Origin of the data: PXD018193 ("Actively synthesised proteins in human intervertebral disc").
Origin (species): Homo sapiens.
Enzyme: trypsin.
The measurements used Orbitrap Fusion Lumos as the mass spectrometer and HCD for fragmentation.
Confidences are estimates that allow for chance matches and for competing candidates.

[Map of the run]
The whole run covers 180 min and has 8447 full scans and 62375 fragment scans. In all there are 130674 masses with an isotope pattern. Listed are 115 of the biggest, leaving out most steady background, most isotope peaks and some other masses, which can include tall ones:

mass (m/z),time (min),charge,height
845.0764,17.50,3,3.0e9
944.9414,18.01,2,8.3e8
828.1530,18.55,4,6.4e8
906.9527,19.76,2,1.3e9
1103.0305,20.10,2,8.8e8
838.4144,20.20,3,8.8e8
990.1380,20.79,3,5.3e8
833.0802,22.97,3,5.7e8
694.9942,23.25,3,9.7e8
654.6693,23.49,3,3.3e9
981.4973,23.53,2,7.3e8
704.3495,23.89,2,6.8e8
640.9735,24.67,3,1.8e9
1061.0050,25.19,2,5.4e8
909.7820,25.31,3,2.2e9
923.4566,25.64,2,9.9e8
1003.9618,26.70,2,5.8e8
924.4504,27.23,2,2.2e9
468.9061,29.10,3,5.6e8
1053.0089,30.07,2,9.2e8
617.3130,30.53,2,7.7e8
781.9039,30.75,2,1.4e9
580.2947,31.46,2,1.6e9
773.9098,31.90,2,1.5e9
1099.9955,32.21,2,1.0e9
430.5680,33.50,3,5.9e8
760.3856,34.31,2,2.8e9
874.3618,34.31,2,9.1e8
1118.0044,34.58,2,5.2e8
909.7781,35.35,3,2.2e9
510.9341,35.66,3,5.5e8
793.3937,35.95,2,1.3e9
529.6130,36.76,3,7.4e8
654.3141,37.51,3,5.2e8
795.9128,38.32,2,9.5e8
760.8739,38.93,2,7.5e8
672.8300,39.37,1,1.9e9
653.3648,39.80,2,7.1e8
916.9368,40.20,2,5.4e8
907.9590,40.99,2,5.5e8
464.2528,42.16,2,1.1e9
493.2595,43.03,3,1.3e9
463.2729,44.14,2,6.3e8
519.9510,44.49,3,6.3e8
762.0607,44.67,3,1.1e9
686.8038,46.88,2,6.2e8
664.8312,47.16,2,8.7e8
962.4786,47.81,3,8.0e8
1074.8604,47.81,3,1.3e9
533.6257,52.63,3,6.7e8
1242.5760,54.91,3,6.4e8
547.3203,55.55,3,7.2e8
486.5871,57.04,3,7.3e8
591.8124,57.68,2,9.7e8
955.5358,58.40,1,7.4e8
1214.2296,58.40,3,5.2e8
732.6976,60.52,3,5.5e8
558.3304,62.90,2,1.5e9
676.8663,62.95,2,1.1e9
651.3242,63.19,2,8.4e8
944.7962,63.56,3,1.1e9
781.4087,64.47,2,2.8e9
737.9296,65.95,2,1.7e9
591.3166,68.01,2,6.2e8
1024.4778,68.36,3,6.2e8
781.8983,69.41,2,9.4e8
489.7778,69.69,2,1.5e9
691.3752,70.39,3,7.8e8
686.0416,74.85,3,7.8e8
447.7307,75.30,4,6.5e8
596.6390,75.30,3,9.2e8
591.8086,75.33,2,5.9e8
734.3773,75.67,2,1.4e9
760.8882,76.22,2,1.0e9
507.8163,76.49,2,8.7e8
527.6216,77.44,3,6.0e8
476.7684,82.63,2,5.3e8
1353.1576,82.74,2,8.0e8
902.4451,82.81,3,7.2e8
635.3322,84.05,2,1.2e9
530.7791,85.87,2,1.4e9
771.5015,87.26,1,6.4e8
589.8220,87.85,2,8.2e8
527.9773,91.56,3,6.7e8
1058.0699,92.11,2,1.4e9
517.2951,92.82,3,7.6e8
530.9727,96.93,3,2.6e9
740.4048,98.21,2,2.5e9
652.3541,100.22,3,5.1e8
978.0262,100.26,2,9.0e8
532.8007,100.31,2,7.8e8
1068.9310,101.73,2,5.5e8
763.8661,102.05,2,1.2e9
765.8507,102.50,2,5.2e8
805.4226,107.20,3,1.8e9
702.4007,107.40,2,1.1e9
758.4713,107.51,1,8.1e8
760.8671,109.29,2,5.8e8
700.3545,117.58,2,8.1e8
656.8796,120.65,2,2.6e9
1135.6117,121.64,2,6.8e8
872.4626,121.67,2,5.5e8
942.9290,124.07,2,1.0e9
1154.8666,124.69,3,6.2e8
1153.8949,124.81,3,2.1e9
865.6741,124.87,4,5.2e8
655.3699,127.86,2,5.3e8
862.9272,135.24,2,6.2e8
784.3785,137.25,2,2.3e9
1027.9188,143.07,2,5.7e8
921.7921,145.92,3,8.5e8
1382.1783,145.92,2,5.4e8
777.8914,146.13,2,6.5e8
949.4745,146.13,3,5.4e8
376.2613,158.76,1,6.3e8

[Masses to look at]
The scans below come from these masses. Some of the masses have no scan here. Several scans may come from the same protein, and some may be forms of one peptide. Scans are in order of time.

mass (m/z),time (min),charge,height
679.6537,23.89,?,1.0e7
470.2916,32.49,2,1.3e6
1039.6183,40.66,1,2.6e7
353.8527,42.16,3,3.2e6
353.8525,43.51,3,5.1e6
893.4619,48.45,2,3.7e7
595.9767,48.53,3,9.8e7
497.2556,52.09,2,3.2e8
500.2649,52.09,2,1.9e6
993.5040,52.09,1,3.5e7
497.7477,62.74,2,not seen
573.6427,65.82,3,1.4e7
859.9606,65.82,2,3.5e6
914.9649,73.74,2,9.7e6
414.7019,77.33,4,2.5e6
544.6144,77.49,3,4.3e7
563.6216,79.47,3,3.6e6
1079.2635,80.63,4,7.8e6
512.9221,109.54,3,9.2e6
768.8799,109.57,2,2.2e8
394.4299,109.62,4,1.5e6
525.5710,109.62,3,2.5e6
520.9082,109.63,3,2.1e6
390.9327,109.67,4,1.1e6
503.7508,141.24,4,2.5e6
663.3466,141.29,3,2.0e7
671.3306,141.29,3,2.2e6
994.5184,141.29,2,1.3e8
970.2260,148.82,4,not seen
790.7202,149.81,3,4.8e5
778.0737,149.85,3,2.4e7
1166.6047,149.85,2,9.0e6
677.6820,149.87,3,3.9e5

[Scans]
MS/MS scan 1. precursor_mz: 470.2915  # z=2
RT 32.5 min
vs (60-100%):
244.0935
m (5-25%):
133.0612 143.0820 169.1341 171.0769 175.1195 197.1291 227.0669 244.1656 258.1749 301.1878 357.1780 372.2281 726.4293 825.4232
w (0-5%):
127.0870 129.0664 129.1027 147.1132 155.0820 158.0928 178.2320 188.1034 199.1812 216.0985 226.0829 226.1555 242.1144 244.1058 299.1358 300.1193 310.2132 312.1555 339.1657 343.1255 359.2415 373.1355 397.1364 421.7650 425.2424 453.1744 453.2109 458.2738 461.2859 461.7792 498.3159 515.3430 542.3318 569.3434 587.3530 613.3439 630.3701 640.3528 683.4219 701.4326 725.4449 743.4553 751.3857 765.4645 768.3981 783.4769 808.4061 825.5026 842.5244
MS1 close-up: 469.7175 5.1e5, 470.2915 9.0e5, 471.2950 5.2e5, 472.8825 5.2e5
Fragment annotation: 158.0928 = y(1)-NH3+ | 169.1341 = a(2)+ | 175.1195 = y(1)+ | 197.1291 = b(2)+ | 258.1749 = y(4)++ | 310.2132 = b(3)+ | 372.2281 = y(6)++ | 421.7650 = y(7)++ | 425.2424 = b(4)+ | 461.2859 = precursor-H2O++ | 461.7792 = precursor-NH3++ | 498.3159 = y(4)-NH3+ | 515.3430 = y(4)+ | 613.3439 = y(5)-NH3+ | 630.3701 = y(5)+ | 725.4449 = y(6)-H2O+ | 726.4293 = y(6)-NH3+ | 743.4553 = y(6)+ | 765.4645 = b(7)+ | 825.5026 = y(7)-NH3+ | 842.5244 = y(7)+
Peptide call: PVLDAIRR, probability 0.98
Source protein: Collagen alpha-3(VI) chain (COL6A3, P12111)

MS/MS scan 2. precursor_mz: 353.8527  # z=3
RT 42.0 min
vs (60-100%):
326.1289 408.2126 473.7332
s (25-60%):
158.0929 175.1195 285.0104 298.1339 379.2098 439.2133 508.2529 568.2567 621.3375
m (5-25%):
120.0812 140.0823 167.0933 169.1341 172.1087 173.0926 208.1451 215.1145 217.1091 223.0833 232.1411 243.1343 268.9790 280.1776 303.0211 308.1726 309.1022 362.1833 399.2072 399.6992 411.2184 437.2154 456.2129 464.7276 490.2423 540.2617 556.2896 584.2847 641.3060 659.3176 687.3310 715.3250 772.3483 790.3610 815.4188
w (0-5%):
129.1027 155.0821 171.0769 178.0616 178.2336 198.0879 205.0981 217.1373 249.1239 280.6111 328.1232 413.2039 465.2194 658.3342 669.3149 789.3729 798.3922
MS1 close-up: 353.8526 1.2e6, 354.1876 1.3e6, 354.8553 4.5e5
Fragment annotation: 120.0812 = immonium F | 158.0929 = y(1)-NH3+ | 175.1195 = y(1)+ | 205.0981 = int(FG) | 215.1145 = y(2)-NH3+ | 217.1373 = a(2)+ | 232.1411 = y(2)+ | 243.1343 = int(LE) | 280.1776 = int(H(+57.02)L-CO) | 298.1339 = int(MH(+57.02)-CO) | 308.1726 = int(H(+57.02)L) | 326.1289 = int(MH(+57.02)) | 362.1833 = y(3)-NH3+ | 379.2098 = y(3)+ | 399.2072 = y(6)-H2O++ | 399.6992 = y(6)-NH3++ | 408.2126 = y(6)++ | 411.2184 = a(3)+ | 437.2154 = int(H(+57.02)LE) | 439.2133 = b(3)+ | 464.7276 = y(7)-H2O++ | 465.2194 = y(7)-NH3++ | 473.7332 = y(7)++ | 490.2423 = y(4)-H2O+ | 508.2529 = y(4)+ | 568.2567 = int(MH(+57.02)LE) | 584.2847 = int(H(+57.02)LEF) | 621.3375 = y(5)+ | 798.3922 = y(6)-NH3+ | 815.4188 = y(6)+
Peptide call: LMH(+57.02)LEFGR, probability 0.90
Source protein: Collagen alpha-3(VI) chain (COL6A3, P12111)

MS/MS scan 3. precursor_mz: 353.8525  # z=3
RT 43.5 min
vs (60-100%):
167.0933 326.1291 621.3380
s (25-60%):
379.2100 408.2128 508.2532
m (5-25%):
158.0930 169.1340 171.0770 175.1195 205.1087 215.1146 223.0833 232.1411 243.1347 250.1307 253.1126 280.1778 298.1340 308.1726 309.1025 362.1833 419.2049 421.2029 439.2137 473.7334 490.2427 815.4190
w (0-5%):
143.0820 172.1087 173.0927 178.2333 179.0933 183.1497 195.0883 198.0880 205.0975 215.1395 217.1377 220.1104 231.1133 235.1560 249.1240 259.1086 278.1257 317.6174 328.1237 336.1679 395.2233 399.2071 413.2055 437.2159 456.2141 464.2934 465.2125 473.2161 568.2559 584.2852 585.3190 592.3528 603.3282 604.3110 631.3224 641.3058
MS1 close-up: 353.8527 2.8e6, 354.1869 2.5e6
Same precursor as scan 2, but 2 min later. The peaks in common include scan 2's y(1)+, y(2)+, y(3)+, y(4)+, y(5)+, y(6)+, y(6)++ and y(7)++.
Fragment annotation: 158.0930 = y(1)-NH3+ | 175.1195 = y(1)+ | 205.0975 = int(FG) | 215.1146 = y(2)-NH3+ | 215.1395 = int(LE-CO) | 217.1377 = a(2)+ | 220.1104 = b(3)++ | 232.1411 = y(2)+ | 243.1347 = int(LE) | 280.1778 = int(H(+57.02)L-CO) | 298.1340 = int(MH(+57.02)-CO) | 308.1726 = int(H(+57.02)L) | 326.1291 = int(MH(+57.02)) | 362.1833 = y(3)-NH3+ | 379.2100 = y(3)+ | 399.2071 = y(6)-H2O++ | 408.2128 = y(6)++ | 419.2049 = int(H(+57.02)LE-H2O) | 421.2029 = b(3)-H2O+ | 437.2159 = int(H(+57.02)LE) | 439.2137 = b(3)+ | 473.7334 = y(7)++ | 490.2427 = y(4)-H2O+ | 508.2532 = y(4)+ | 568.2559 = int(MH(+57.02)LE) | 584.2852 = int(H(+57.02)LEF) | 603.3282 = y(5)-H2O+ | 604.3110 = y(5)-NH3+ | 621.3380 = y(5)+ | 815.4190 = y(6)+
Peptide call: LMH(+57.02)LEFGR, probability 0.90
Source protein: Collagen alpha-3(VI) chain (COL6A3, P12111)

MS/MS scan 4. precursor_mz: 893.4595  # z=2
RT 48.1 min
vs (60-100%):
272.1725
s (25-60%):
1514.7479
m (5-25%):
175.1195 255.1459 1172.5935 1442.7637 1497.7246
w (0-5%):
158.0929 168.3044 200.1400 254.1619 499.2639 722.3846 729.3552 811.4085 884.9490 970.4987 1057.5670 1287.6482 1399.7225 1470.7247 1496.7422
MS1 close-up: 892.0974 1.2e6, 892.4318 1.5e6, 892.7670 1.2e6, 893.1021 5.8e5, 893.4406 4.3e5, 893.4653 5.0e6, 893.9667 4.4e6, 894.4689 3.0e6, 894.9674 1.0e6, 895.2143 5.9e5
Fragment annotation: 158.0929 = y(1)-NH3+ | 175.1195 = y(1)+ | 200.1400 = a(2)+ | 254.1619 = y(2)-H2O+ | 255.1459 = y(2)-NH3+ | 272.1725 = y(2)+ | 499.2639 = b(4)+ | 722.3846 = y(12)++ | 729.3552 = b(6)+ | 884.9490 = precursor-NH3++ | 970.4987 = b(8)+ | 1057.5670 = y(9)+ | 1287.6482 = y(11)+ | 1399.7225 = b(12)+ | 1496.7422 = b(13)-H2O+ | 1497.7246 = b(13)-NH3+ | 1514.7479 = b(13)+
Peptide call: NIDRTELQTITNDPR, probability 0.99
Source protein: Collagen alpha-3(VI) chain (COL6A3, P12111)

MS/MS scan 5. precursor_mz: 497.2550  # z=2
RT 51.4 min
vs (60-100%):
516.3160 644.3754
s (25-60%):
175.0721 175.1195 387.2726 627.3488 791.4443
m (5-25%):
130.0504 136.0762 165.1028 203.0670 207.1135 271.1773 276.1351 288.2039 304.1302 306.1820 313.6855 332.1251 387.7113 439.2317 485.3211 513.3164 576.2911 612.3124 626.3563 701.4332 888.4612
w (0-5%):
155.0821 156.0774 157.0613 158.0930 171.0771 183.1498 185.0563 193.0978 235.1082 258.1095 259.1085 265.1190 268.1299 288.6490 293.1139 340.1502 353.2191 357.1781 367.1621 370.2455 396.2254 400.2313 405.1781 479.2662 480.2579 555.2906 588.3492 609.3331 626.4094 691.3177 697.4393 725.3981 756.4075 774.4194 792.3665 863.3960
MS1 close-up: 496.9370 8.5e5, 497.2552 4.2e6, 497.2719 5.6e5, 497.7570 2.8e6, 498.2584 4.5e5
Fragment annotation: 158.0930 = y(1)-NH3+ | 175.0721 = a(2)+ | 175.1195 = y(1)+ | 185.0563 = b(2)-H2O+ | 203.0670 = b(2)+ | 207.1135 = int(SF-CO) | 235.1082 = int(SF) | 258.1095 = int(QE) | 271.1773 = y(2)-NH3+ | 276.1351 = int(FQ) | 288.2039 = y(2)+ | 313.6855 = y(5)-H2O++ | 332.1251 = b(3)-H2O+ | 357.1781 = int(QEV) | 370.2455 = y(3)-NH3+ | 387.2726 = y(3)+ | 387.7113 = y(6)-NH3++ | 396.2254 = y(6)++ | 405.1781 = int(FQE) | 516.3160 = y(4)+ | 627.3488 = y(5)-NH3+ | 644.3754 = y(5)+ | 774.4194 = y(6)-NH3+ | 791.4443 = y(6)+
Peptide call: DSFQEVLR, probability 0.99
Source protein: Collagen alpha-3(VI) chain (COL6A3, P12111)

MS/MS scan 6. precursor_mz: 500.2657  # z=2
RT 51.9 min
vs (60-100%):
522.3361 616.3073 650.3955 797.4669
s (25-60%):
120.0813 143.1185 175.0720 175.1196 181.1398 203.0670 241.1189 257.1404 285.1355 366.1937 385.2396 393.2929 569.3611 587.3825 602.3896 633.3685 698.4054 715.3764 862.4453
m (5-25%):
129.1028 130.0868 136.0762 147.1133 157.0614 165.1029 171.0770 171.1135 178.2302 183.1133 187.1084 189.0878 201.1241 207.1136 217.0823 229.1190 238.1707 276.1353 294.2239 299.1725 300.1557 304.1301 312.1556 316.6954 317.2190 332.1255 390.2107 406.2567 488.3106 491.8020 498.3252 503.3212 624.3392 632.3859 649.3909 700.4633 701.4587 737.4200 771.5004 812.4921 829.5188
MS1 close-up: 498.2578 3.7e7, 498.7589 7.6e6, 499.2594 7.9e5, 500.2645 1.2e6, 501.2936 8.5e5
Against scan 5, the neutral mass is about 6.02 Da heavier. Shared peaks include scan 5's b(2)+. Shifted by that mass: scan 5's y(1)+ to 181.1398, y(2)+ to 294.2239, y(3)+ to 393.2929, y(4)+ to 522.3361, y(5)+ to 650.3955.
Fragment annotation: 120.0813 = immonium F | 175.0720 = a(2)+ | 181.1398 = y(1)+ | 203.0670 = b(2)+ | 294.2239 = y(2)+ | 316.6954 = y(5)-H2O++ | 332.1255 = b(3)-H2O+ | 393.2929 = y(3)+ | 522.3361 = y(4)+ | 632.3859 = y(5)-H2O+ | 633.3685 = y(5)-NH3+ | 650.3955 = y(5)+ | 797.4669 = y(6)+
Peptide call: DSFQEVLR(+6.02), probability 0.99
Source protein: Collagen alpha-3(VI) chain (COL6A3, P12111)

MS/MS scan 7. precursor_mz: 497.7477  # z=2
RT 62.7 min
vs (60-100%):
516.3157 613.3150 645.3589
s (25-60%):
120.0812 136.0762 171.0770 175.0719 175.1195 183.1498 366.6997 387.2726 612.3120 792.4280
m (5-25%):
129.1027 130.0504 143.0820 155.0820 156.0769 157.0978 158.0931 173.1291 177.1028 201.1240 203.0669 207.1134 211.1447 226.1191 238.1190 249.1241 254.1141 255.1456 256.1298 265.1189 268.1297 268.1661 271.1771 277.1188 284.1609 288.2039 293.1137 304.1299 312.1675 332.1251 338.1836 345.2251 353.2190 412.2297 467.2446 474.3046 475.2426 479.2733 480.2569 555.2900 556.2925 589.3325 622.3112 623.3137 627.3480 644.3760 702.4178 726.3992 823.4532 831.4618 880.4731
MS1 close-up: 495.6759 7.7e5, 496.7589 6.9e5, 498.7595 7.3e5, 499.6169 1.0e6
Relative to scan 5, the neutral mass is about 0.99 Da heavier. The peaks in common include that scan's b(2)+, y(1)+, y(2)+, y(3)+ and y(4)+. Moved by the same mass: that scan's y(5)+ to 645.3589, y(6)+ to 792.4280.
Fragment annotation: 120.0812 = immonium F | 158.0931 = y(1)-NH3+ | 175.0719 = a(2)+ | 175.1195 = y(1)+ | 203.0669 = b(2)+ | 271.1771 = y(2)-NH3+ | 288.2039 = y(2)+ | 332.1251 = b(3)-H2O+ | 387.2726 = y(3)+ | 516.3157 = y(4)+ | 627.3480 = y(5)-H2O+ | 645.3589 = y(5)+ | 792.4280 = y(6)+
Peptide call: DSFQ(+0.98)EVLR, probability 0.99
Source protein: Collagen alpha-3(VI) chain (COL6A3, P12111)

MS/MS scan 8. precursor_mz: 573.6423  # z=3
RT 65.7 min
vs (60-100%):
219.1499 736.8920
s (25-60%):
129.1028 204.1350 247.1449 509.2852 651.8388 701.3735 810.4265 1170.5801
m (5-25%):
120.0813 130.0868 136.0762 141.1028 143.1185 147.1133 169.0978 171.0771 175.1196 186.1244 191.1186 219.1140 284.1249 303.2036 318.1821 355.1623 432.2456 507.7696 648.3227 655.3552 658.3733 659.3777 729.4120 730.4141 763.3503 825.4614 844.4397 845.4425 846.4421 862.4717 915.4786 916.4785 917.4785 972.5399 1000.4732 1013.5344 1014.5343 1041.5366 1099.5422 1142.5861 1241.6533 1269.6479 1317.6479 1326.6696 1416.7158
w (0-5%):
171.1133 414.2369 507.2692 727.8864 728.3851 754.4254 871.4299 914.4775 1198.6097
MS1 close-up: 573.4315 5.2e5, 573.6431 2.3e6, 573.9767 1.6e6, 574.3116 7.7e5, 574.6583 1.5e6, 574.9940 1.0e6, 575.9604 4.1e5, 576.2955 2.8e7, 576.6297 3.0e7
Fragment annotation: 120.0813 = immonium F | 129.1028 = y(1)-H2O+ | 130.0868 = y(1)-NH3+ | 143.1185 = int(AV-CO) | 147.1133 = y(1)+ | 171.1133 = int(AV) | 186.1244 = y(2)-H2O+ | 191.1186 = int(FA-CO) | 204.1350 = y(2)+ | 219.1140 = int(FA) | 219.1499 = a(2)+ | 247.1449 = b(2)+ | 303.2036 = y(3)+ | 318.1821 = b(3)+ | 414.2369 = y(4)-H2O+ | 432.2456 = y(4)+ | 648.3227 = y(6)+ | 651.8388 = y(12)++ | 701.3735 = y(13)++ | 727.8864 = y(14)-H2O++ | 728.3851 = y(14)-NH3++ | 736.8920 = y(14)++ | 763.3503 = y(7)+ | 810.4265 = y(15)++ | 1416.7158 = b(13)+
Peptide call: VFAVGVRNIDSEEVGK, probability 0.99
Source protein: Collagen alpha-3(VI) chain (COL6A3, P12111)

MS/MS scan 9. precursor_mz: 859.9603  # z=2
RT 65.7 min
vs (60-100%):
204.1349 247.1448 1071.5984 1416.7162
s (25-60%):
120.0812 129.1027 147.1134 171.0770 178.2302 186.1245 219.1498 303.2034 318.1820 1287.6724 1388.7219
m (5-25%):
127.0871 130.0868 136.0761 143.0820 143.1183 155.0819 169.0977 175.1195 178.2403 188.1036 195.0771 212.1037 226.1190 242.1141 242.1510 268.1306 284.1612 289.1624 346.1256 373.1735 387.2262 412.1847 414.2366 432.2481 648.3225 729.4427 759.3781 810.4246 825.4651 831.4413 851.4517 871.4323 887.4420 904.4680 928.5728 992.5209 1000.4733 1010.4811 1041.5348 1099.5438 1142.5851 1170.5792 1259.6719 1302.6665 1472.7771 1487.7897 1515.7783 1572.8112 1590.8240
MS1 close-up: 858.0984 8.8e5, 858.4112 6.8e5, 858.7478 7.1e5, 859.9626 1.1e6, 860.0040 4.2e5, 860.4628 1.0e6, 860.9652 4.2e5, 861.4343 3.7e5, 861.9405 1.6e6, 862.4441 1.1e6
Same neutral mass as scan 8, in a different charge state and at about the same time. The peaks in common include scan 8's b(3)+, b(13)+, y(1)+, y(2)+, y(3)+, y(4)+, y(6)+ and y(15)++.
Fragment annotation: 120.0812 = immonium F | 129.1027 = y(1)-H2O+ | 130.0868 = y(1)-NH3+ | 147.1134 = y(1)+ | 186.1245 = y(2)-H2O+ | 204.1349 = y(2)+ | 219.1498 = a(2)+ | 247.1448 = b(2)+ | 303.2034 = y(3)+ | 318.1820 = b(3)+ | 346.1256 = int(SEE) | 414.2366 = y(4)-H2O+ | 432.2481 = y(4)+ | 648.3225 = y(6)+ | 729.4427 = b(7)+ | 810.4246 = y(15)++ | 851.4517 = precursor-NH3++ | 1071.5984 = b(10)+ | 1259.6719 = a(12)+ | 1287.6724 = b(12)+ | 1302.6665 = y(12)+ | 1388.7219 = a(13)+ | 1416.7162 = b(13)+ | 1472.7771 = y(14)+ | 1487.7897 = a(14)+ | 1515.7783 = b(14)+ | 1572.8112 = b(15)+
Peptide call: VFAVGVRNIDSEEVGK, probability 0.99
Source protein: Collagen alpha-3(VI) chain (COL6A3, P12111)

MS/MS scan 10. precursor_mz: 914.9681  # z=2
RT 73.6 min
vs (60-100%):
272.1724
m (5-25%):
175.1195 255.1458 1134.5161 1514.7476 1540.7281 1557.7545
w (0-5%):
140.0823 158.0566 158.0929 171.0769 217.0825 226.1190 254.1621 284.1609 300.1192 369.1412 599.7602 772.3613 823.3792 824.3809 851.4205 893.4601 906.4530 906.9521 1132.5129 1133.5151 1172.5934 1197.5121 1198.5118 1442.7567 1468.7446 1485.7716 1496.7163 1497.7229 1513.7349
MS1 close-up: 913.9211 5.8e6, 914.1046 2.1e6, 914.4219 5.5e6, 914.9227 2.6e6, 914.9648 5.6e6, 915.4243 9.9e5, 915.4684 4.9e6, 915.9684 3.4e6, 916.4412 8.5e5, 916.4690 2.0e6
Fragment annotation: 158.0566 = b(1)+ | 158.0929 = y(1)-NH3+ | 175.1195 = y(1)+ | 254.1621 = y(2)-H2O+ | 255.1458 = y(2)-NH3+ | 272.1724 = y(2)+ | 369.1412 = b(3)-NH3+ | 772.3613 = b(6)+ | 906.4530 = precursor-NH3++ | 906.9521 = precursor-NH3++ iso1 | 1540.7281 = b(13)-NH3+ | 1557.7545 = b(13)+
Peptide call: (+43.01)-NIDRTELQTITNDPR, probability 0.35
Source protein: Collagen alpha-3(VI) chain (COL6A3, P12111), if the peptide is right

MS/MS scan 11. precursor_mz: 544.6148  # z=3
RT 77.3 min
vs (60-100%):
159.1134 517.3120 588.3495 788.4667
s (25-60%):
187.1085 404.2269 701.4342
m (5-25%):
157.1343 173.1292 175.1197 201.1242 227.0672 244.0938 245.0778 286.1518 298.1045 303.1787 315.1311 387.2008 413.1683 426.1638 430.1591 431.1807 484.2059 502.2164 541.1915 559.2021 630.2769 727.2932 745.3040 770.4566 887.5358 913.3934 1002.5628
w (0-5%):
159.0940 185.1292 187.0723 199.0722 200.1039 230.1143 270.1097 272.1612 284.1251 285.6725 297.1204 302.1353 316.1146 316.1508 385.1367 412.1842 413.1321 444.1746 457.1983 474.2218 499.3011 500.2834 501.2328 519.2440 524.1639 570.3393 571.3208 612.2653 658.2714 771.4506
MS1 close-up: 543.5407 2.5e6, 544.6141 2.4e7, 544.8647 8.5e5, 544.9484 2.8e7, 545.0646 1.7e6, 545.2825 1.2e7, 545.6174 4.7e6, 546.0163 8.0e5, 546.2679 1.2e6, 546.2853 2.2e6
Fragment annotation: 157.1343 = int(LA-CO) | 159.1134 = a(2)+ | 173.1292 = int(SL-CO) | 175.1197 = y(1)+ | 185.1292 = int(LA) | 187.0723 = int(DA) | 187.1085 = b(2)+ | 200.1039 = int(AQ) | 201.1242 = int(SL) | 227.0672 = int(ED-H2O) | 230.1143 = int(TQ) | 244.0938 = int(QD) | 245.0778 = int(ED) | 272.1612 = int(SLA) | 284.1251 = int(DVS-H2O) | 285.6725 = y(5)-H2O++ | 286.1518 = y(2)-NH3+ | 298.1045 = int(EDA-H2O) | 302.1353 = int(DVS) | 303.1787 = y(2)+ | 315.1311 = int(DAQ) | 316.1146 = int(EDA) | 316.1508 = b(3)+ | 387.2008 = y(3)-NH3+ | 404.2269 = y(3)+ | 413.1683 = b(4)-H2O+ | 430.1591 = int(DAQD) | 431.1807 = b(4)+ | 444.1746 = int(EDAQ) | 474.2218 = a(5)+ | 484.2059 = b(5)-H2O+ | 499.3011 = y(4)-H2O+ | 500.2834 = y(4)-NH3+ | 502.2164 = b(5)+ | 517.3120 = y(4)+ | 570.3393 = y(5)-H2O+ | 571.3208 = y(5)-NH3+ | 588.3495 = y(5)+ | 612.2653 = b(6)-H2O+ | 630.2769 = b(6)+ | 701.4342 = y(6)+ | 727.2932 = b(7)-H2O+ | 745.3040 = b(7)+ | 770.4566 = y(7)-H2O+ | 788.4667 = y(7)+ | 887.5358 = y(8)+ | 913.3934 = b(9)-H2O+ | 1002.5628 = y(9)+
Peptide call: SVEDAQDVSLALTQR, probability 0.99
Source protein: Collagen alpha-3(VI) chain (COL6A3, P12111)

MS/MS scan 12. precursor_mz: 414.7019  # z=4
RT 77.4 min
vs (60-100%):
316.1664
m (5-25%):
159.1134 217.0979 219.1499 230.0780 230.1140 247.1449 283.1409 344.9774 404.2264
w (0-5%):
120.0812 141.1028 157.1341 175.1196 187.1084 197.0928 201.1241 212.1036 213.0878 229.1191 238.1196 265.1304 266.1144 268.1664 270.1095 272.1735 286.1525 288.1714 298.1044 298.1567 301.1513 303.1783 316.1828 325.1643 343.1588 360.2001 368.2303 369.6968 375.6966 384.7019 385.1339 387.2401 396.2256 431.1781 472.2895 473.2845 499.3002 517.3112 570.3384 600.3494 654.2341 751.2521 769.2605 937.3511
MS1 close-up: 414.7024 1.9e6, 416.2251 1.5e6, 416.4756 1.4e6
Against scan 11, this peptide measures about 23.96 Da heavier. The peaks in common include that scan's b(2)+, y(1)+, y(2)+, y(3)+ and y(4)+. Shifted by that mass: that scan's b(6)+ to 654.2341, b(7)+ to 769.2605.
Fragment annotation: 159.1134 = a(2)+ | 175.1196 = y(1)+ | 187.1084 = b(2)+ | 286.1525 = y(2)-NH3+ | 303.1783 = y(2)+ | 404.2264 = y(3)+ | 499.3002 = y(4)-H2O+ | 517.3112 = y(4)+ | 570.3384 = y(5)-H2O+ | 654.2341 = b(6)+ | 751.2521 = b(7)-H2O+ | 769.2605 = b(7)+ | 937.3511 = b(9)-H2O+
Peptide call: SVEDAQDVSLALTQR and an aluminium ion in place of three protons (+23.958 Da), position not fixed by the fragments, probability 0.90
Source protein: Collagen alpha-3(VI) chain (COL6A3, P12111)

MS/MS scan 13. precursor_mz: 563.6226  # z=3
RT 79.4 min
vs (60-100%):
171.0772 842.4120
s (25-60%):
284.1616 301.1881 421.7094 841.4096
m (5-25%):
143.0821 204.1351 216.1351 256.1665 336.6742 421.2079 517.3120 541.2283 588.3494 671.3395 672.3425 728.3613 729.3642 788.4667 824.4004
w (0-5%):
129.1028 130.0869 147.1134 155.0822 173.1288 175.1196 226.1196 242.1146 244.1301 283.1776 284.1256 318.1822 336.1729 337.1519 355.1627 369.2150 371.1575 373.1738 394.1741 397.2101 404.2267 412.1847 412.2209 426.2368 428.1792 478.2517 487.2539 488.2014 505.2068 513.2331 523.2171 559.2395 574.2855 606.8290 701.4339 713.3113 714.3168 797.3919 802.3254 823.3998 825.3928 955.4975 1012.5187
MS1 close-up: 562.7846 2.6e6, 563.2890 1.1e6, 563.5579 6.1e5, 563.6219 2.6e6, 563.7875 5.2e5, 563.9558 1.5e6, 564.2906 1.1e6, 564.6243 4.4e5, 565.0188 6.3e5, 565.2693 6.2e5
Compared with scan 11, this peptide measures about 57.02 Da heavier. Shared peaks include that scan's y(1)+, y(3)+, y(4)+, y(5)+, y(6)+ and y(7)+. Moved by the same mass: scan 11's b(2)+ to 244.1301, b(3)+ to 373.1738, b(4)+ to 488.2014, b(5)+ to 559.2395, b(7)+ to 802.3254.
Fragment annotation: 175.1196 = y(1)+ | 216.1351 = a(2)+ | 226.1196 = b(2)-H2O+ | 244.1301 = b(2)+ | 355.1627 = b(3)-H2O+ | 373.1738 = b(3)+ | 404.2267 = y(3)+ | 488.2014 = b(4)+ | 517.3120 = y(4)+ | 541.2283 = b(5)-H2O+ | 559.2395 = b(5)+ | 588.3494 = y(5)+ | 701.4339 = y(6)+ | 788.4667 = y(7)+ | 802.3254 = b(7)+
Peptide call: (+57.02)-SVEDAQDVSLALTQR, probability 0.70
Source protein: Collagen alpha-3(VI) chain (COL6A3, P12111), if the peptide is right

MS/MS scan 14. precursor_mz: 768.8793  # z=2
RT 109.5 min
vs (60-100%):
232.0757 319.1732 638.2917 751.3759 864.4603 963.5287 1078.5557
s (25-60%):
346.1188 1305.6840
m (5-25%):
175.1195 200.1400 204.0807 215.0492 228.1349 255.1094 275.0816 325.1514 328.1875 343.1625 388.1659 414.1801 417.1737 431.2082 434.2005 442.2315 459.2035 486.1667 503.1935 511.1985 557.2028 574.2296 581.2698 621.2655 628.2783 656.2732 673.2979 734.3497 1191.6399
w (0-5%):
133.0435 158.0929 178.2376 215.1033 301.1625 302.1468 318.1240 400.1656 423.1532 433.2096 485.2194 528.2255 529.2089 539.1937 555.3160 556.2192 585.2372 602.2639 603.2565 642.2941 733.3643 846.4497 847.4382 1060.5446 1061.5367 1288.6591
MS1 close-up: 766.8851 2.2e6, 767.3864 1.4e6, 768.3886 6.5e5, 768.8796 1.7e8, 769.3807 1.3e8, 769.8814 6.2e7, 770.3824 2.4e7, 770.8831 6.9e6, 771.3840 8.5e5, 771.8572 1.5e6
Fragment annotation: 133.0435 = immonium C(cam) | 158.0929 = y(1)-NH3+ | 175.1195 = y(1)+ | 200.1400 = int(NL-CO) | 204.0807 = a(2)+ | 215.1033 = int(DV) | 228.1349 = int(NL) | 232.0757 = b(2)+ | 275.0816 = int(C(+57.02)N) | 301.1625 = y(3)-H2O+ | 302.1468 = y(3)-NH3+ | 318.1240 = a(3)+ | 319.1732 = y(3)+ | 328.1875 = int(LDV) | 343.1625 = int(NLD) | 346.1188 = b(3)+ | 388.1659 = int(C(+57.02)NL) | 417.1737 = y(4)-NH3+ | 431.2082 = a(4)+ | 433.2096 = int(LGFD) | 434.2005 = y(4)+ | 442.2315 = int(NLDV) | 459.2035 = b(4)+ | 503.1935 = int(C(+57.02)NLD) | 556.2192 = b(5)-H2O+ | 557.2028 = b(5)-NH3+ | 574.2296 = b(5)+ | 581.2698 = y(5)+ | 621.2655 = y(6)-NH3+ | 638.2917 = y(6)+ | 656.2732 = b(6)-NH3+ | 673.2979 = b(6)+ | 733.3643 = y(13)++ | 734.3497 = y(7)-NH3+ | 751.3759 = y(7)+ | 846.4497 = y(8)-H2O+ | 847.4382 = y(8)-NH3+ | 864.4603 = y(8)+ | 963.5287 = y(9)+ | 1060.5446 = y(10)-H2O+ | 1061.5367 = y(10)-NH3+ | 1078.5557 = y(10)+ | 1191.6399 = y(11)+ | 1288.6591 = y(12)-NH3+ | 1305.6840 = y(12)+
Peptide call: AC(+57.02)NLDVILGFDGSR, probability 0.99
Source protein: Collagen alpha-3(VI) chain (COL6A3, P12111)

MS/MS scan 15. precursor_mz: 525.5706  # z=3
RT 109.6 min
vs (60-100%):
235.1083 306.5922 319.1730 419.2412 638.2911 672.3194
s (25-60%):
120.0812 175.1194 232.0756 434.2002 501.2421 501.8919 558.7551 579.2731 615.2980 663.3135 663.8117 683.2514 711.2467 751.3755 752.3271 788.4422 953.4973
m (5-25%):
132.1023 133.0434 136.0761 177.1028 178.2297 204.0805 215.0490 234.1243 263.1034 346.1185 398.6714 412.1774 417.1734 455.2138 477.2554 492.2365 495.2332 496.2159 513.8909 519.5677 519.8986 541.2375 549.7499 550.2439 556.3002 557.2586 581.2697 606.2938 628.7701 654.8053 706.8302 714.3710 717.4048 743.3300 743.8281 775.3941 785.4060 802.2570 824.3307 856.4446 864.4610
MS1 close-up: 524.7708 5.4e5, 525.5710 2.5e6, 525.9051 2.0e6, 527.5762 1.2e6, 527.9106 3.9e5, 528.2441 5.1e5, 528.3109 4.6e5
Compared with scan 14, this peptide measures about 37.95 Da heavier. Recurring here: that scan's b(3)+, y(1)+, y(3)+, y(4)+, y(5)+, y(6)+, y(7)+ and y(8)+. Shifted by that mass, divided by the ion's charge: scan 14's b(6)+ to 711.2467, y(13)++ to 752.3271.
Fragment annotation: 120.0812 = immonium F | 133.0434 = immonium C(cam) | 175.1194 = y(1)+ | 204.0805 = a(2)+ | 232.0756 = b(2)+ | 235.1083 = int(FD-CO) | 263.1034 = int(FD) | 319.1730 = y(3)+ | 346.1185 = b(3)+ | 417.1734 = y(4)-NH3+ | 434.2002 = y(4)+ | 501.8919 = y(13)+++ | 519.5677 = precursor-H2O+++ | 519.8986 = precursor-NH3+++ | 549.7499 = y(10)-H2O++ | 550.2439 = y(10)-NH3++ | 558.7551 = y(10)++ | 581.2697 = y(5)+ | 606.2938 = y(11)-H2O++ | 615.2980 = y(11)++ | 638.2911 = y(6)+ | 663.3135 = y(12)-H2O++ | 663.8117 = y(12)-NH3++ | 672.3194 = y(12)++ | 683.2514 = a(6)+ | 711.2467 = b(6)+ | 743.3300 = y(13)-H2O++ | 743.8281 = y(13)-NH3++ | 751.3755 = y(7)+ | 752.3271 = y(13)++ | 824.3307 = b(7)+ | 864.4610 = y(8)+
Peptide call: AC(+57.02)NLDVILGFDGSR + a calcium ion in place of two protons (+37.947 Da) (site open), probability 0.90
Source protein: Collagen alpha-3(VI) chain (COL6A3, P12111)

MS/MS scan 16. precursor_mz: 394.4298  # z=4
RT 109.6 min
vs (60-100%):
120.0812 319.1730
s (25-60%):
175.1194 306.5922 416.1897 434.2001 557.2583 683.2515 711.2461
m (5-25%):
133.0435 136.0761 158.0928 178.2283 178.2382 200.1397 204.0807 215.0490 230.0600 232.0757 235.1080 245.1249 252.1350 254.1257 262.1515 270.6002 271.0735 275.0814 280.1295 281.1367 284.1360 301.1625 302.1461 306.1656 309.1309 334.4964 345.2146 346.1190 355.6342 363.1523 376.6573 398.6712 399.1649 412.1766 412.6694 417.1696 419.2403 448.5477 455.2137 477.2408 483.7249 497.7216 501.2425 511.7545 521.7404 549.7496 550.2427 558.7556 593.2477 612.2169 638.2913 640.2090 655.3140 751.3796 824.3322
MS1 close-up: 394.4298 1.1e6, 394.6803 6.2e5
Same neutral mass as scan 15, in a different charge state and at about the same time. Recurring here: scan 15's b(6)+, b(7)+, y(1)+, y(3)+, y(4)+, y(6)+, y(7)+ and y(10)++.
Fragment annotation: 120.0812 = immonium F | 133.0435 = immonium C(cam) | 158.0928 = y(1)-NH3+ | 175.1194 = y(1)+ | 204.0807 = a(2)+ | 232.0757 = b(2)+ | 245.1249 = y(2)-NH3+ | 262.1515 = y(2)+ | 275.0814 = int(C(+57.02)N) | 301.1625 = y(3)-H2O+ | 302.1461 = y(3)-NH3+ | 319.1730 = y(3)+ | 346.1190 = b(3)+ | 416.1897 = y(4)-H2O+ | 417.1696 = y(4)-NH3+ | 434.2001 = y(4)+ | 549.7496 = y(10)-H2O++ | 550.2427 = y(10)-NH3++ | 558.7556 = y(10)++ | 638.2913 = y(6)+ | 683.2515 = a(6)+ | 711.2461 = b(6)+ | 751.3796 = y(7)+ | 824.3322 = b(7)+
Peptide call: AC(+57.02)NLDVILGFDGSR with a calcium ion in place of two protons (+37.947 Da) (unlocalised), probability 0.90
Source protein: Collagen alpha-3(VI) chain (COL6A3, P12111)

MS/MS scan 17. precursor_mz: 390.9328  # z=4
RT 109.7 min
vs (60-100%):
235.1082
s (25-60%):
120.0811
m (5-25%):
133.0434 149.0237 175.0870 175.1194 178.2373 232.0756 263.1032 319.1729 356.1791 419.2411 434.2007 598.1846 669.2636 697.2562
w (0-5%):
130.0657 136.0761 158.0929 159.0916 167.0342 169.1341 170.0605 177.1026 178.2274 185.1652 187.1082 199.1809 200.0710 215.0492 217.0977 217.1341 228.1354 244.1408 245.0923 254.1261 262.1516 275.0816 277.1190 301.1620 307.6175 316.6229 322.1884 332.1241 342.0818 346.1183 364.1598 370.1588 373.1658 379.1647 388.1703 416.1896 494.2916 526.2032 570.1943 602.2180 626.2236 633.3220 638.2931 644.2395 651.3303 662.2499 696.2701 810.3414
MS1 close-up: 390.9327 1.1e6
Compared with scan 14, this peptide measures about 23.96 Da heavier. Recurring here: that scan's b(2)+, b(3)+, y(1)+, y(3)+, y(4)+ and y(6)+. Shifted by that mass: scan 14's b(5)+ to 598.1846, b(6)+ to 697.2562.
Fragment annotation: 120.0811 = immonium F | 133.0434 = immonium C(cam) | 158.0929 = y(1)-NH3+ | 175.1194 = y(1)+ | 232.0756 = b(2)+ | 244.1408 = y(2)-H2O+ | 262.1516 = y(2)+ | 301.1620 = y(3)-H2O+ | 319.1729 = y(3)+ | 346.1183 = b(3)+ | 416.1896 = y(4)-H2O+ | 434.2007 = y(4)+ | 570.1943 = a(5)+ | 598.1846 = b(5)+ | 638.2931 = y(6)+ | 669.2636 = a(6)+ | 697.2562 = b(6)+ | 810.3414 = b(7)+
Peptide call: AC(+57.02)NLDVILGFDGSR + an aluminium ion in place of three protons (+23.958 Da) (site open), probability 0.90
Source protein: Collagen alpha-3(VI) chain (COL6A3, P12111)

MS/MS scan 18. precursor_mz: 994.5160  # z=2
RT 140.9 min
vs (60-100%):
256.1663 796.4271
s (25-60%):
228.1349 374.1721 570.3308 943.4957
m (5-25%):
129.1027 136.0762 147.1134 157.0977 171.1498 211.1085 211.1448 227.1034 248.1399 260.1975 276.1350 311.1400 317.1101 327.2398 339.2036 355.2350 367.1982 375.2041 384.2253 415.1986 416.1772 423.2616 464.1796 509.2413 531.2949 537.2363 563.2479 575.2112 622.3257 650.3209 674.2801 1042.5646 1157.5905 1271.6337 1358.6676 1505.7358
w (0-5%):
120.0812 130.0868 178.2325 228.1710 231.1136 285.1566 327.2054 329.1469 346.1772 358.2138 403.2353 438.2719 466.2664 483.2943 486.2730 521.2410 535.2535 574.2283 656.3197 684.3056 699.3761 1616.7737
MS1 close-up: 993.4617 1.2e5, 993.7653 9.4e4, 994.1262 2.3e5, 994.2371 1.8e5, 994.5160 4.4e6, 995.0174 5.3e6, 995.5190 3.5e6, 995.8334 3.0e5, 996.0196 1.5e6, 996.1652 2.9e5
Fragment annotation: 120.0812 = immonium F | 129.1027 = a(2)+ | 130.0868 = y(1)-NH3+ | 136.0762 = immonium Y | 147.1134 = y(1)+ | 157.0977 = b(2)+ | 227.1034 = int(PE) | 228.1349 = int(VQ) | 228.1710 = a(3)+ | 248.1399 = int(QF-CO) | 256.1663 = b(3)+ | 260.1975 = y(2)+ | 276.1350 = int(QF) | 311.1400 = int(FY) | 317.1101 = int(SND) | 327.2054 = int(VVQ) | 327.2398 = a(4)+ | 329.1469 = int(NDV) | 355.2350 = b(4)+ | 374.1721 = int(FPE) | 375.2041 = int(VQF) | 384.2253 = int(GVVQ) | 416.1772 = int(SNDV) | 423.2616 = y(3)+ | 464.1796 = int(FSND) | 466.2664 = b(5)-NH3+ | 483.2943 = b(5)+ | 521.2410 = int(FPEF) | 537.2363 = int(PEFY) | 570.3308 = y(4)+ | 650.3209 = int(PEFYL) | 699.3761 = y(5)+ | 796.4271 = y(6)+ | 943.4957 = y(7)+ | 1042.5646 = y(8)+ | 1157.5905 = y(9)+ | 1271.6337 = y(10)+ | 1358.6676 = y(11)+ | 1505.7358 = y(12)+ | 1616.7737 = y(13)-NH3+
Peptide call: VGVVQFSNDVFPEFYLK, probability 0.99
Source protein: Collagen alpha-3(VI) chain (COL6A3, P12111)

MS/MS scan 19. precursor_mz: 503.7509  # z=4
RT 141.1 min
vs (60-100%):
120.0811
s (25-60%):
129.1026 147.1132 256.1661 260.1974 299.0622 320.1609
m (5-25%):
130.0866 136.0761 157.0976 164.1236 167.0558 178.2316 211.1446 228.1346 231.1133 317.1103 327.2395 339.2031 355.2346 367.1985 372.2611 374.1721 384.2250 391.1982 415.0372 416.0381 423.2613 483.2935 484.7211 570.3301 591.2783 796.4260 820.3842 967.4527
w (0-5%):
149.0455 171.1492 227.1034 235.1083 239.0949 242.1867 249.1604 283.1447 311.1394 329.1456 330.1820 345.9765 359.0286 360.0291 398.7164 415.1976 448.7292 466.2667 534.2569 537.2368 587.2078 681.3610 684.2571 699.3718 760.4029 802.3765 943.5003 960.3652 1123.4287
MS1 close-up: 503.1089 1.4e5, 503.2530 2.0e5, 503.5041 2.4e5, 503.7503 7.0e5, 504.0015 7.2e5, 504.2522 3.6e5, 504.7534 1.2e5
Compared with scan 18, the neutral mass is about 23.96 Da heavier. Shared peaks include scan 18's b(5)+, y(1)+, y(2)+, y(3)+, y(4)+, y(5)+, y(6)+ and y(7)+.
Fragment annotation: 120.0811 = immonium F | 129.1026 = a(2)+ | 130.0866 = y(1)-NH3+ | 136.0761 = immonium Y | 147.1132 = y(1)+ | 157.0976 = b(2)+ | 227.1034 = int(PE) | 228.1346 = int(VQ) | 235.1083 = int(FS) | 242.1867 = y(2)-H2O+ | 256.1661 = b(3)+ | 260.1974 = y(2)+ | 283.1447 = int(FY-CO) | 311.1394 = int(FY) | 327.2395 = a(4)+ | 355.2346 = b(4)+ | 374.1721 = int(FPE) | 384.2250 = int(GVVQ) | 398.7164 = y(6)++ | 423.2613 = y(3)+ | 466.2667 = b(5)-NH3+ | 483.2935 = b(5)+ | 537.2368 = int(PEFY) | 570.3301 = y(4)+ | 591.2783 = y(9)++ | 681.3610 = y(5)-H2O+ | 699.3718 = y(5)+ | 796.4260 = y(6)+ | 943.5003 = y(7)+
Peptide call: VGVVQFSNDVFPEFYLK + an aluminium ion in place of three protons (+23.958 Da) (site open), probability 0.90
Source protein: Collagen alpha-3(VI) chain (COL6A3, P12111)

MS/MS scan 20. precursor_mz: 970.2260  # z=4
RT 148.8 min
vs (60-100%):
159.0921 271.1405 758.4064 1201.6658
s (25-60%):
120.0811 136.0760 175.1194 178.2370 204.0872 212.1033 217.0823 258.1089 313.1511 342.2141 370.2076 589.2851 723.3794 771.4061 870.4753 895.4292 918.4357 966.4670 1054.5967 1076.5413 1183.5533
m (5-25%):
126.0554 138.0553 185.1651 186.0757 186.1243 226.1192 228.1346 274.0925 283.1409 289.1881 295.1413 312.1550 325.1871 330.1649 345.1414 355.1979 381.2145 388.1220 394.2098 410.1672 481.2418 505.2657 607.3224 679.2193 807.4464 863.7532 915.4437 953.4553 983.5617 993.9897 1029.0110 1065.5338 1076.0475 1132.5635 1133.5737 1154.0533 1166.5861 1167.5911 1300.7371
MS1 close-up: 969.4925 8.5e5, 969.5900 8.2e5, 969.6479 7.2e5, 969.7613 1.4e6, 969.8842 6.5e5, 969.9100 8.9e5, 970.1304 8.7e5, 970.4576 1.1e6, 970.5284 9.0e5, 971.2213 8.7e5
Fragment annotation: 271.1405 = b(3)+ | 289.1881 = y(3)+ | 342.2141 = a(4)+ | 370.2076 = b(4)+ | 481.2418 = b(5)-NH3+ | 505.2657 = y(5)+ | 723.3794 = b(7)-NH3+ | 758.4064 = y(8)+ | 918.4357 = y(9)+ | 1132.5635 = y(11)+ | 1133.5737 = y(11)+ iso1 | 1183.5533 = y(21)++
Peptide call: VGNVQELSELSEQVLETLHDAMH(+57.02)ETLC(+57.02)PGVTDAAK, probability 0.15 / VGNVQELSELSEQVLETLH(+57.02)DAMHETLC(+57.02)PGVTDAAK, probability 0.15
The fragments leave the site open.
Source protein: Collagen alpha-3(VI) chain (COL6A3, P12111), if the peptide is right

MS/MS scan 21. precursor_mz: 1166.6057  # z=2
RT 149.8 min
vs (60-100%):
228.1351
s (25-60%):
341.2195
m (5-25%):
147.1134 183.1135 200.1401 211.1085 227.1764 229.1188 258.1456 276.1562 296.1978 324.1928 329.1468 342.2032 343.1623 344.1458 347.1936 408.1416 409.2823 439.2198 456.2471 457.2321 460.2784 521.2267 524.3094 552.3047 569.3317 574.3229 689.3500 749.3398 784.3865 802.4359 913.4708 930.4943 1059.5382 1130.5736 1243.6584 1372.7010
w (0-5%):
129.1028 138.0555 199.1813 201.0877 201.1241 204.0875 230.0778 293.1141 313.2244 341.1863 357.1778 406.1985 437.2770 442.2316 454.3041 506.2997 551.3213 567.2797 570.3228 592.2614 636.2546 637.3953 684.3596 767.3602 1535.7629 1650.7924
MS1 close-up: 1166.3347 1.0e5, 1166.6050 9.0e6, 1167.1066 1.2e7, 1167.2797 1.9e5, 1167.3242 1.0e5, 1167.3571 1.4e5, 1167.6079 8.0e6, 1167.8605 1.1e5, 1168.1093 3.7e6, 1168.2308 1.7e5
Fragment annotation: 129.1028 = y(1)-H2O+ | 147.1134 = y(1)+ | 199.1813 = int(LL-CO) | 200.1401 = a(2)+ | 201.0877 = int(AE) | 201.1241 = int(LD-CO) | 211.1085 = b(2)-NH3+ | 227.1764 = int(LL) | 228.1351 = b(2)+ | 229.1188 = int(LD) | 230.0778 = int(DN) | 258.1456 = y(2)-H2O+ | 276.1562 = y(2)+ | 293.1141 = int(YE) | 313.2244 = a(3)+ | 324.1928 = b(3)-NH3+ | 329.1468 = int(AEQ) | 341.2195 = b(3)+ | 342.2032 = int(LLD) | 343.1623 = int(LDN) | 344.1458 = int(DLD) | 347.1936 = y(3)+ | 357.1778 = int(QLD) | 406.1985 = int(YEL) | 408.1416 = int(DYE) | 437.2770 = b(4)-NH3+ | 442.2316 = int(LAEQ) | 454.3041 = b(4)+ | 456.2471 = int(NLLD) | 457.2321 = int(LDLD) | 460.2784 = y(4)+ | 521.2267 = int(LDYE) | 551.3213 = b(5)-H2O+ | 552.3047 = b(5)-NH3+ | 569.3317 = b(5)+ | 574.3229 = y(5)+ | 689.3500 = y(6)+ | 802.4359 = y(7)+ | 913.4708 = y(8)-NH3+ | 930.4943 = y(8)+ | 1059.5382 = y(9)+ | 1130.5736 = y(10)+ | 1243.6584 = y(11)+ | 1372.7010 = y(12)+ | 1535.7629 = y(13)+ | 1650.7924 = y(14)+
Peptide call: LNLLDLDYELAEQLDNIAEK, probability 0.99
Source protein: Collagen alpha-3(VI) chain (COL6A3, P12111)

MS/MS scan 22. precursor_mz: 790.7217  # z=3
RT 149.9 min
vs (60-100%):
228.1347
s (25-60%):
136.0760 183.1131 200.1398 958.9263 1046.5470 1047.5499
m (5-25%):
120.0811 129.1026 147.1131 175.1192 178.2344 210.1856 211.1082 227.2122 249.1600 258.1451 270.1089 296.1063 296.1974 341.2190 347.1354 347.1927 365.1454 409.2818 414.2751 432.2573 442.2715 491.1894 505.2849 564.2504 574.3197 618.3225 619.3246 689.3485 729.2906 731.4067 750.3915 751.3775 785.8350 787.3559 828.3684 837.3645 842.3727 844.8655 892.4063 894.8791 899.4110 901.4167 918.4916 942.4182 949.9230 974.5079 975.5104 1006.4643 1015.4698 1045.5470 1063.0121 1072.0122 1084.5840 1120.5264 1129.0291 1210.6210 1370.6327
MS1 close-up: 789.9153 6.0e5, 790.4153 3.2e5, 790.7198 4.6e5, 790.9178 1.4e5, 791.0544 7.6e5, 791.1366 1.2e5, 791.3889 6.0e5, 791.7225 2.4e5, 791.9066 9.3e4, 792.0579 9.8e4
Relative to scan 21, the neutral mass is about 37.95 Da heavier. Shared peaks include scan 21's b(2)+, b(3)+, y(1)+, y(3)+, y(5)+ and y(6)+.
Fragment annotation: 129.1026 = y(1)-H2O+ | 136.0760 = immonium Y | 147.1131 = y(1)+ | 200.1398 = a(2)+ | 211.1082 = b(2)-NH3+ | 228.1347 = b(2)+ | 258.1451 = y(2)-H2O+ | 341.2190 = b(3)+ | 347.1927 = y(3)+ | 442.2715 = y(4)-H2O+ | 574.3197 = y(5)+ | 689.3485 = y(6)+ | 787.3559 = y(13)++ | 844.8655 = y(14)++ | 892.4063 = y(15)-H2O++ | 901.4167 = y(15)++ | 949.9230 = y(16)-H2O++ | 958.9263 = y(16)++ | 1006.4643 = y(17)-H2O++ | 1015.4698 = y(17)++ | 1063.0121 = y(18)-H2O++ | 1072.0122 = y(18)++ | 1120.5264 = y(19)-NH3++ | 1129.0291 = y(19)++
Peptide call: LNLLDLDYELAEQLDNIAEK with a calcium ion in place of two protons (+37.947 Da); the site is not settled, probability 0.90
Source protein: Collagen alpha-3(VI) chain (COL6A3, P12111)

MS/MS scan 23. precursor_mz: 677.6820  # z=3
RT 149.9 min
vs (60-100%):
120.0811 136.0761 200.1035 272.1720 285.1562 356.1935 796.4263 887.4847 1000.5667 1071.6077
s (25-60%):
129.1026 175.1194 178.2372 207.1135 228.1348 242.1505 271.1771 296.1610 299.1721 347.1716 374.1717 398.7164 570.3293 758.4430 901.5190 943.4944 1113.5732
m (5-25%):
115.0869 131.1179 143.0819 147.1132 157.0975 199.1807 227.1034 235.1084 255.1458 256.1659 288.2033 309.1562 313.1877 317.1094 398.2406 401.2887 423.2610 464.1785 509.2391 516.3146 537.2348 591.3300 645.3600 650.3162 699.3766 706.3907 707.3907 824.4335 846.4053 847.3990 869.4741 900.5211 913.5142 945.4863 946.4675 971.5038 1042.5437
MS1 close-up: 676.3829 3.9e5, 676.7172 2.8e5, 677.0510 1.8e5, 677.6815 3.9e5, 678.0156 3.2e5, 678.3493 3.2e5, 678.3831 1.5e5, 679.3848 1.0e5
Compared with scan 18, this peptide measures about 43.01 Da heavier. Shared peaks include that scan's y(1)+, y(3)+, y(4)+, y(5)+, y(6)+ and y(7)+. Shifted by that mass: scan 18's b(2)+ to 200.1035, b(3)+ to 299.1721, b(4)+ to 398.2406.
Fragment annotation: 115.0869 = a(1)+ | 120.0811 = immonium F | 129.1026 = y(1)-H2O+ | 136.0761 = immonium Y | 143.0819 = b(1)+ | 147.1132 = y(1)+ | 200.1035 = b(2)+ | 256.1659 = int(GVV) | 271.1771 = a(3)+ | 299.1721 = b(3)+ | 317.1094 = int(SND) | 374.1717 = int(FPE) | 398.2406 = b(4)+ | 398.7164 = y(6)++ | 423.2610 = y(3)+ | 464.1785 = int(FSND) | 537.2348 = int(PEFY) | 570.3293 = y(4)+ | 650.3162 = int(PEFYL) | 699.3766 = y(5)+ | 796.4263 = y(6)+ | 943.4944 = y(7)+
Peptide call: (+43.01)-VGVVQFSNDVFPEFYLK, probability 0.85
Source protein: Collagen alpha-3(VI) chain (COL6A3, P12111)

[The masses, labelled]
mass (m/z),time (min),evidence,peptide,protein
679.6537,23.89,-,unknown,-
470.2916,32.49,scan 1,PVLDAIRR,COL6A3
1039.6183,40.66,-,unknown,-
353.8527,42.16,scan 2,LMH(+57.02)LEFGR,COL6A3
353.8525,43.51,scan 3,LMH(+57.02)LEFGR,COL6A3
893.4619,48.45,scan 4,NIDRTELQTITNDPR,COL6A3
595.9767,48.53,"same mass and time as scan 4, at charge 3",NIDRTELQTITNDPR,COL6A3
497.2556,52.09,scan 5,DSFQEVLR,COL6A3
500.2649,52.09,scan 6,DSFQEVLR(+6.02),COL6A3
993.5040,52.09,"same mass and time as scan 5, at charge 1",DSFQEVLR,COL6A3
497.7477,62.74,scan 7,DSFQ(+0.98)EVLR,COL6A3
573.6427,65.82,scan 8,VFAVGVRNIDSEEVGK,COL6A3
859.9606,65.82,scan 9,VFAVGVRNIDSEEVGK,COL6A3
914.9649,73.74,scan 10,(+43.01)-NIDRTELQTITNDPR (only a guess),"COL6A3, if the peptide is right"
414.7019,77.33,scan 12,"SVEDAQDVSLALTQR and an aluminium ion in place of three protons (+23.958 Da), position not fixed by the fragments",COL6A3
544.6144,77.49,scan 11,SVEDAQDVSLALTQR,COL6A3
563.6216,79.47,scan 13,(+57.02)-SVEDAQDVSLALTQR (uncertain),"COL6A3, if the peptide is right"
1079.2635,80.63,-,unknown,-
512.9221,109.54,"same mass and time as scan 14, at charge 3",AC(+57.02)NLDVILGFDGSR,COL6A3
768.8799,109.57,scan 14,AC(+57.02)NLDVILGFDGSR,COL6A3
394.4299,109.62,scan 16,"AC(+57.02)NLDVILGFDGSR, carrying a calcium ion in place of two protons (+37.947 Da) at an undetermined site",COL6A3
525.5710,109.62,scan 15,"AC(+57.02)NLDVILGFDGSR, carrying a calcium ion in place of two protons (+37.947 Da) at an undetermined site",COL6A3
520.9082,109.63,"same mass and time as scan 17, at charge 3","AC(+57.02)NLDVILGFDGSR, carrying an aluminium ion in place of three protons (+23.958 Da) at an undetermined site",COL6A3
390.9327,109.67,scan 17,AC(+57.02)NLDVILGFDGSR with an aluminium ion in place of three protons (+23.958 Da) (unlocalised),COL6A3
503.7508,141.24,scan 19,VGVVQFSNDVFPEFYLK with an aluminium ion in place of three protons (+23.958 Da); the site is not settled,COL6A3
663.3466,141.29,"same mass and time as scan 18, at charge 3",VGVVQFSNDVFPEFYLK,COL6A3
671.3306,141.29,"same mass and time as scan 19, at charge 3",VGVVQFSNDVFPEFYLK with an aluminium ion in place of three protons (+23.958 Da); the site is not settled,COL6A3
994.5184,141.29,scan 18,VGVVQFSNDVFPEFYLK,COL6A3
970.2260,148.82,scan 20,VGNVQELSELSEQVLETLHDAMH(+57.02)ETLC(+57.02)PGVTDAAK (only a guess),"COL6A3, if the peptide is right"
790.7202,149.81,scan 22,"LNLLDLDYELAEQLDNIAEK plus a calcium ion in place of two protons (+37.947 Da), site not determined",COL6A3
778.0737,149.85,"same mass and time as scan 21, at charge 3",LNLLDLDYELAEQLDNIAEK,COL6A3
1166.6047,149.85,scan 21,LNLLDLDYELAEQLDNIAEK,COL6A3
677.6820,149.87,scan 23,(+43.01)-VGVVQFSNDVFPEFYLK,COL6A3

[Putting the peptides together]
- Scans 1, 2, 3, 4, 5, 6, 7, 8, 9, 11, 12, 14, 15, 16, 17, 18, 19, 21, 22 and 23: 9 peptides of Collagen alpha-3(VI) chain (COL6A3, P12111). These scans cover residues 1475-1491, 1498-1505, 1577-1591, 1653-1660, 1755-1769, 1773-1788, 1834-1847, 1991-1998 and 2008-2027 of its 3177 residues. Scans 10, 13 and 20 may belong here too.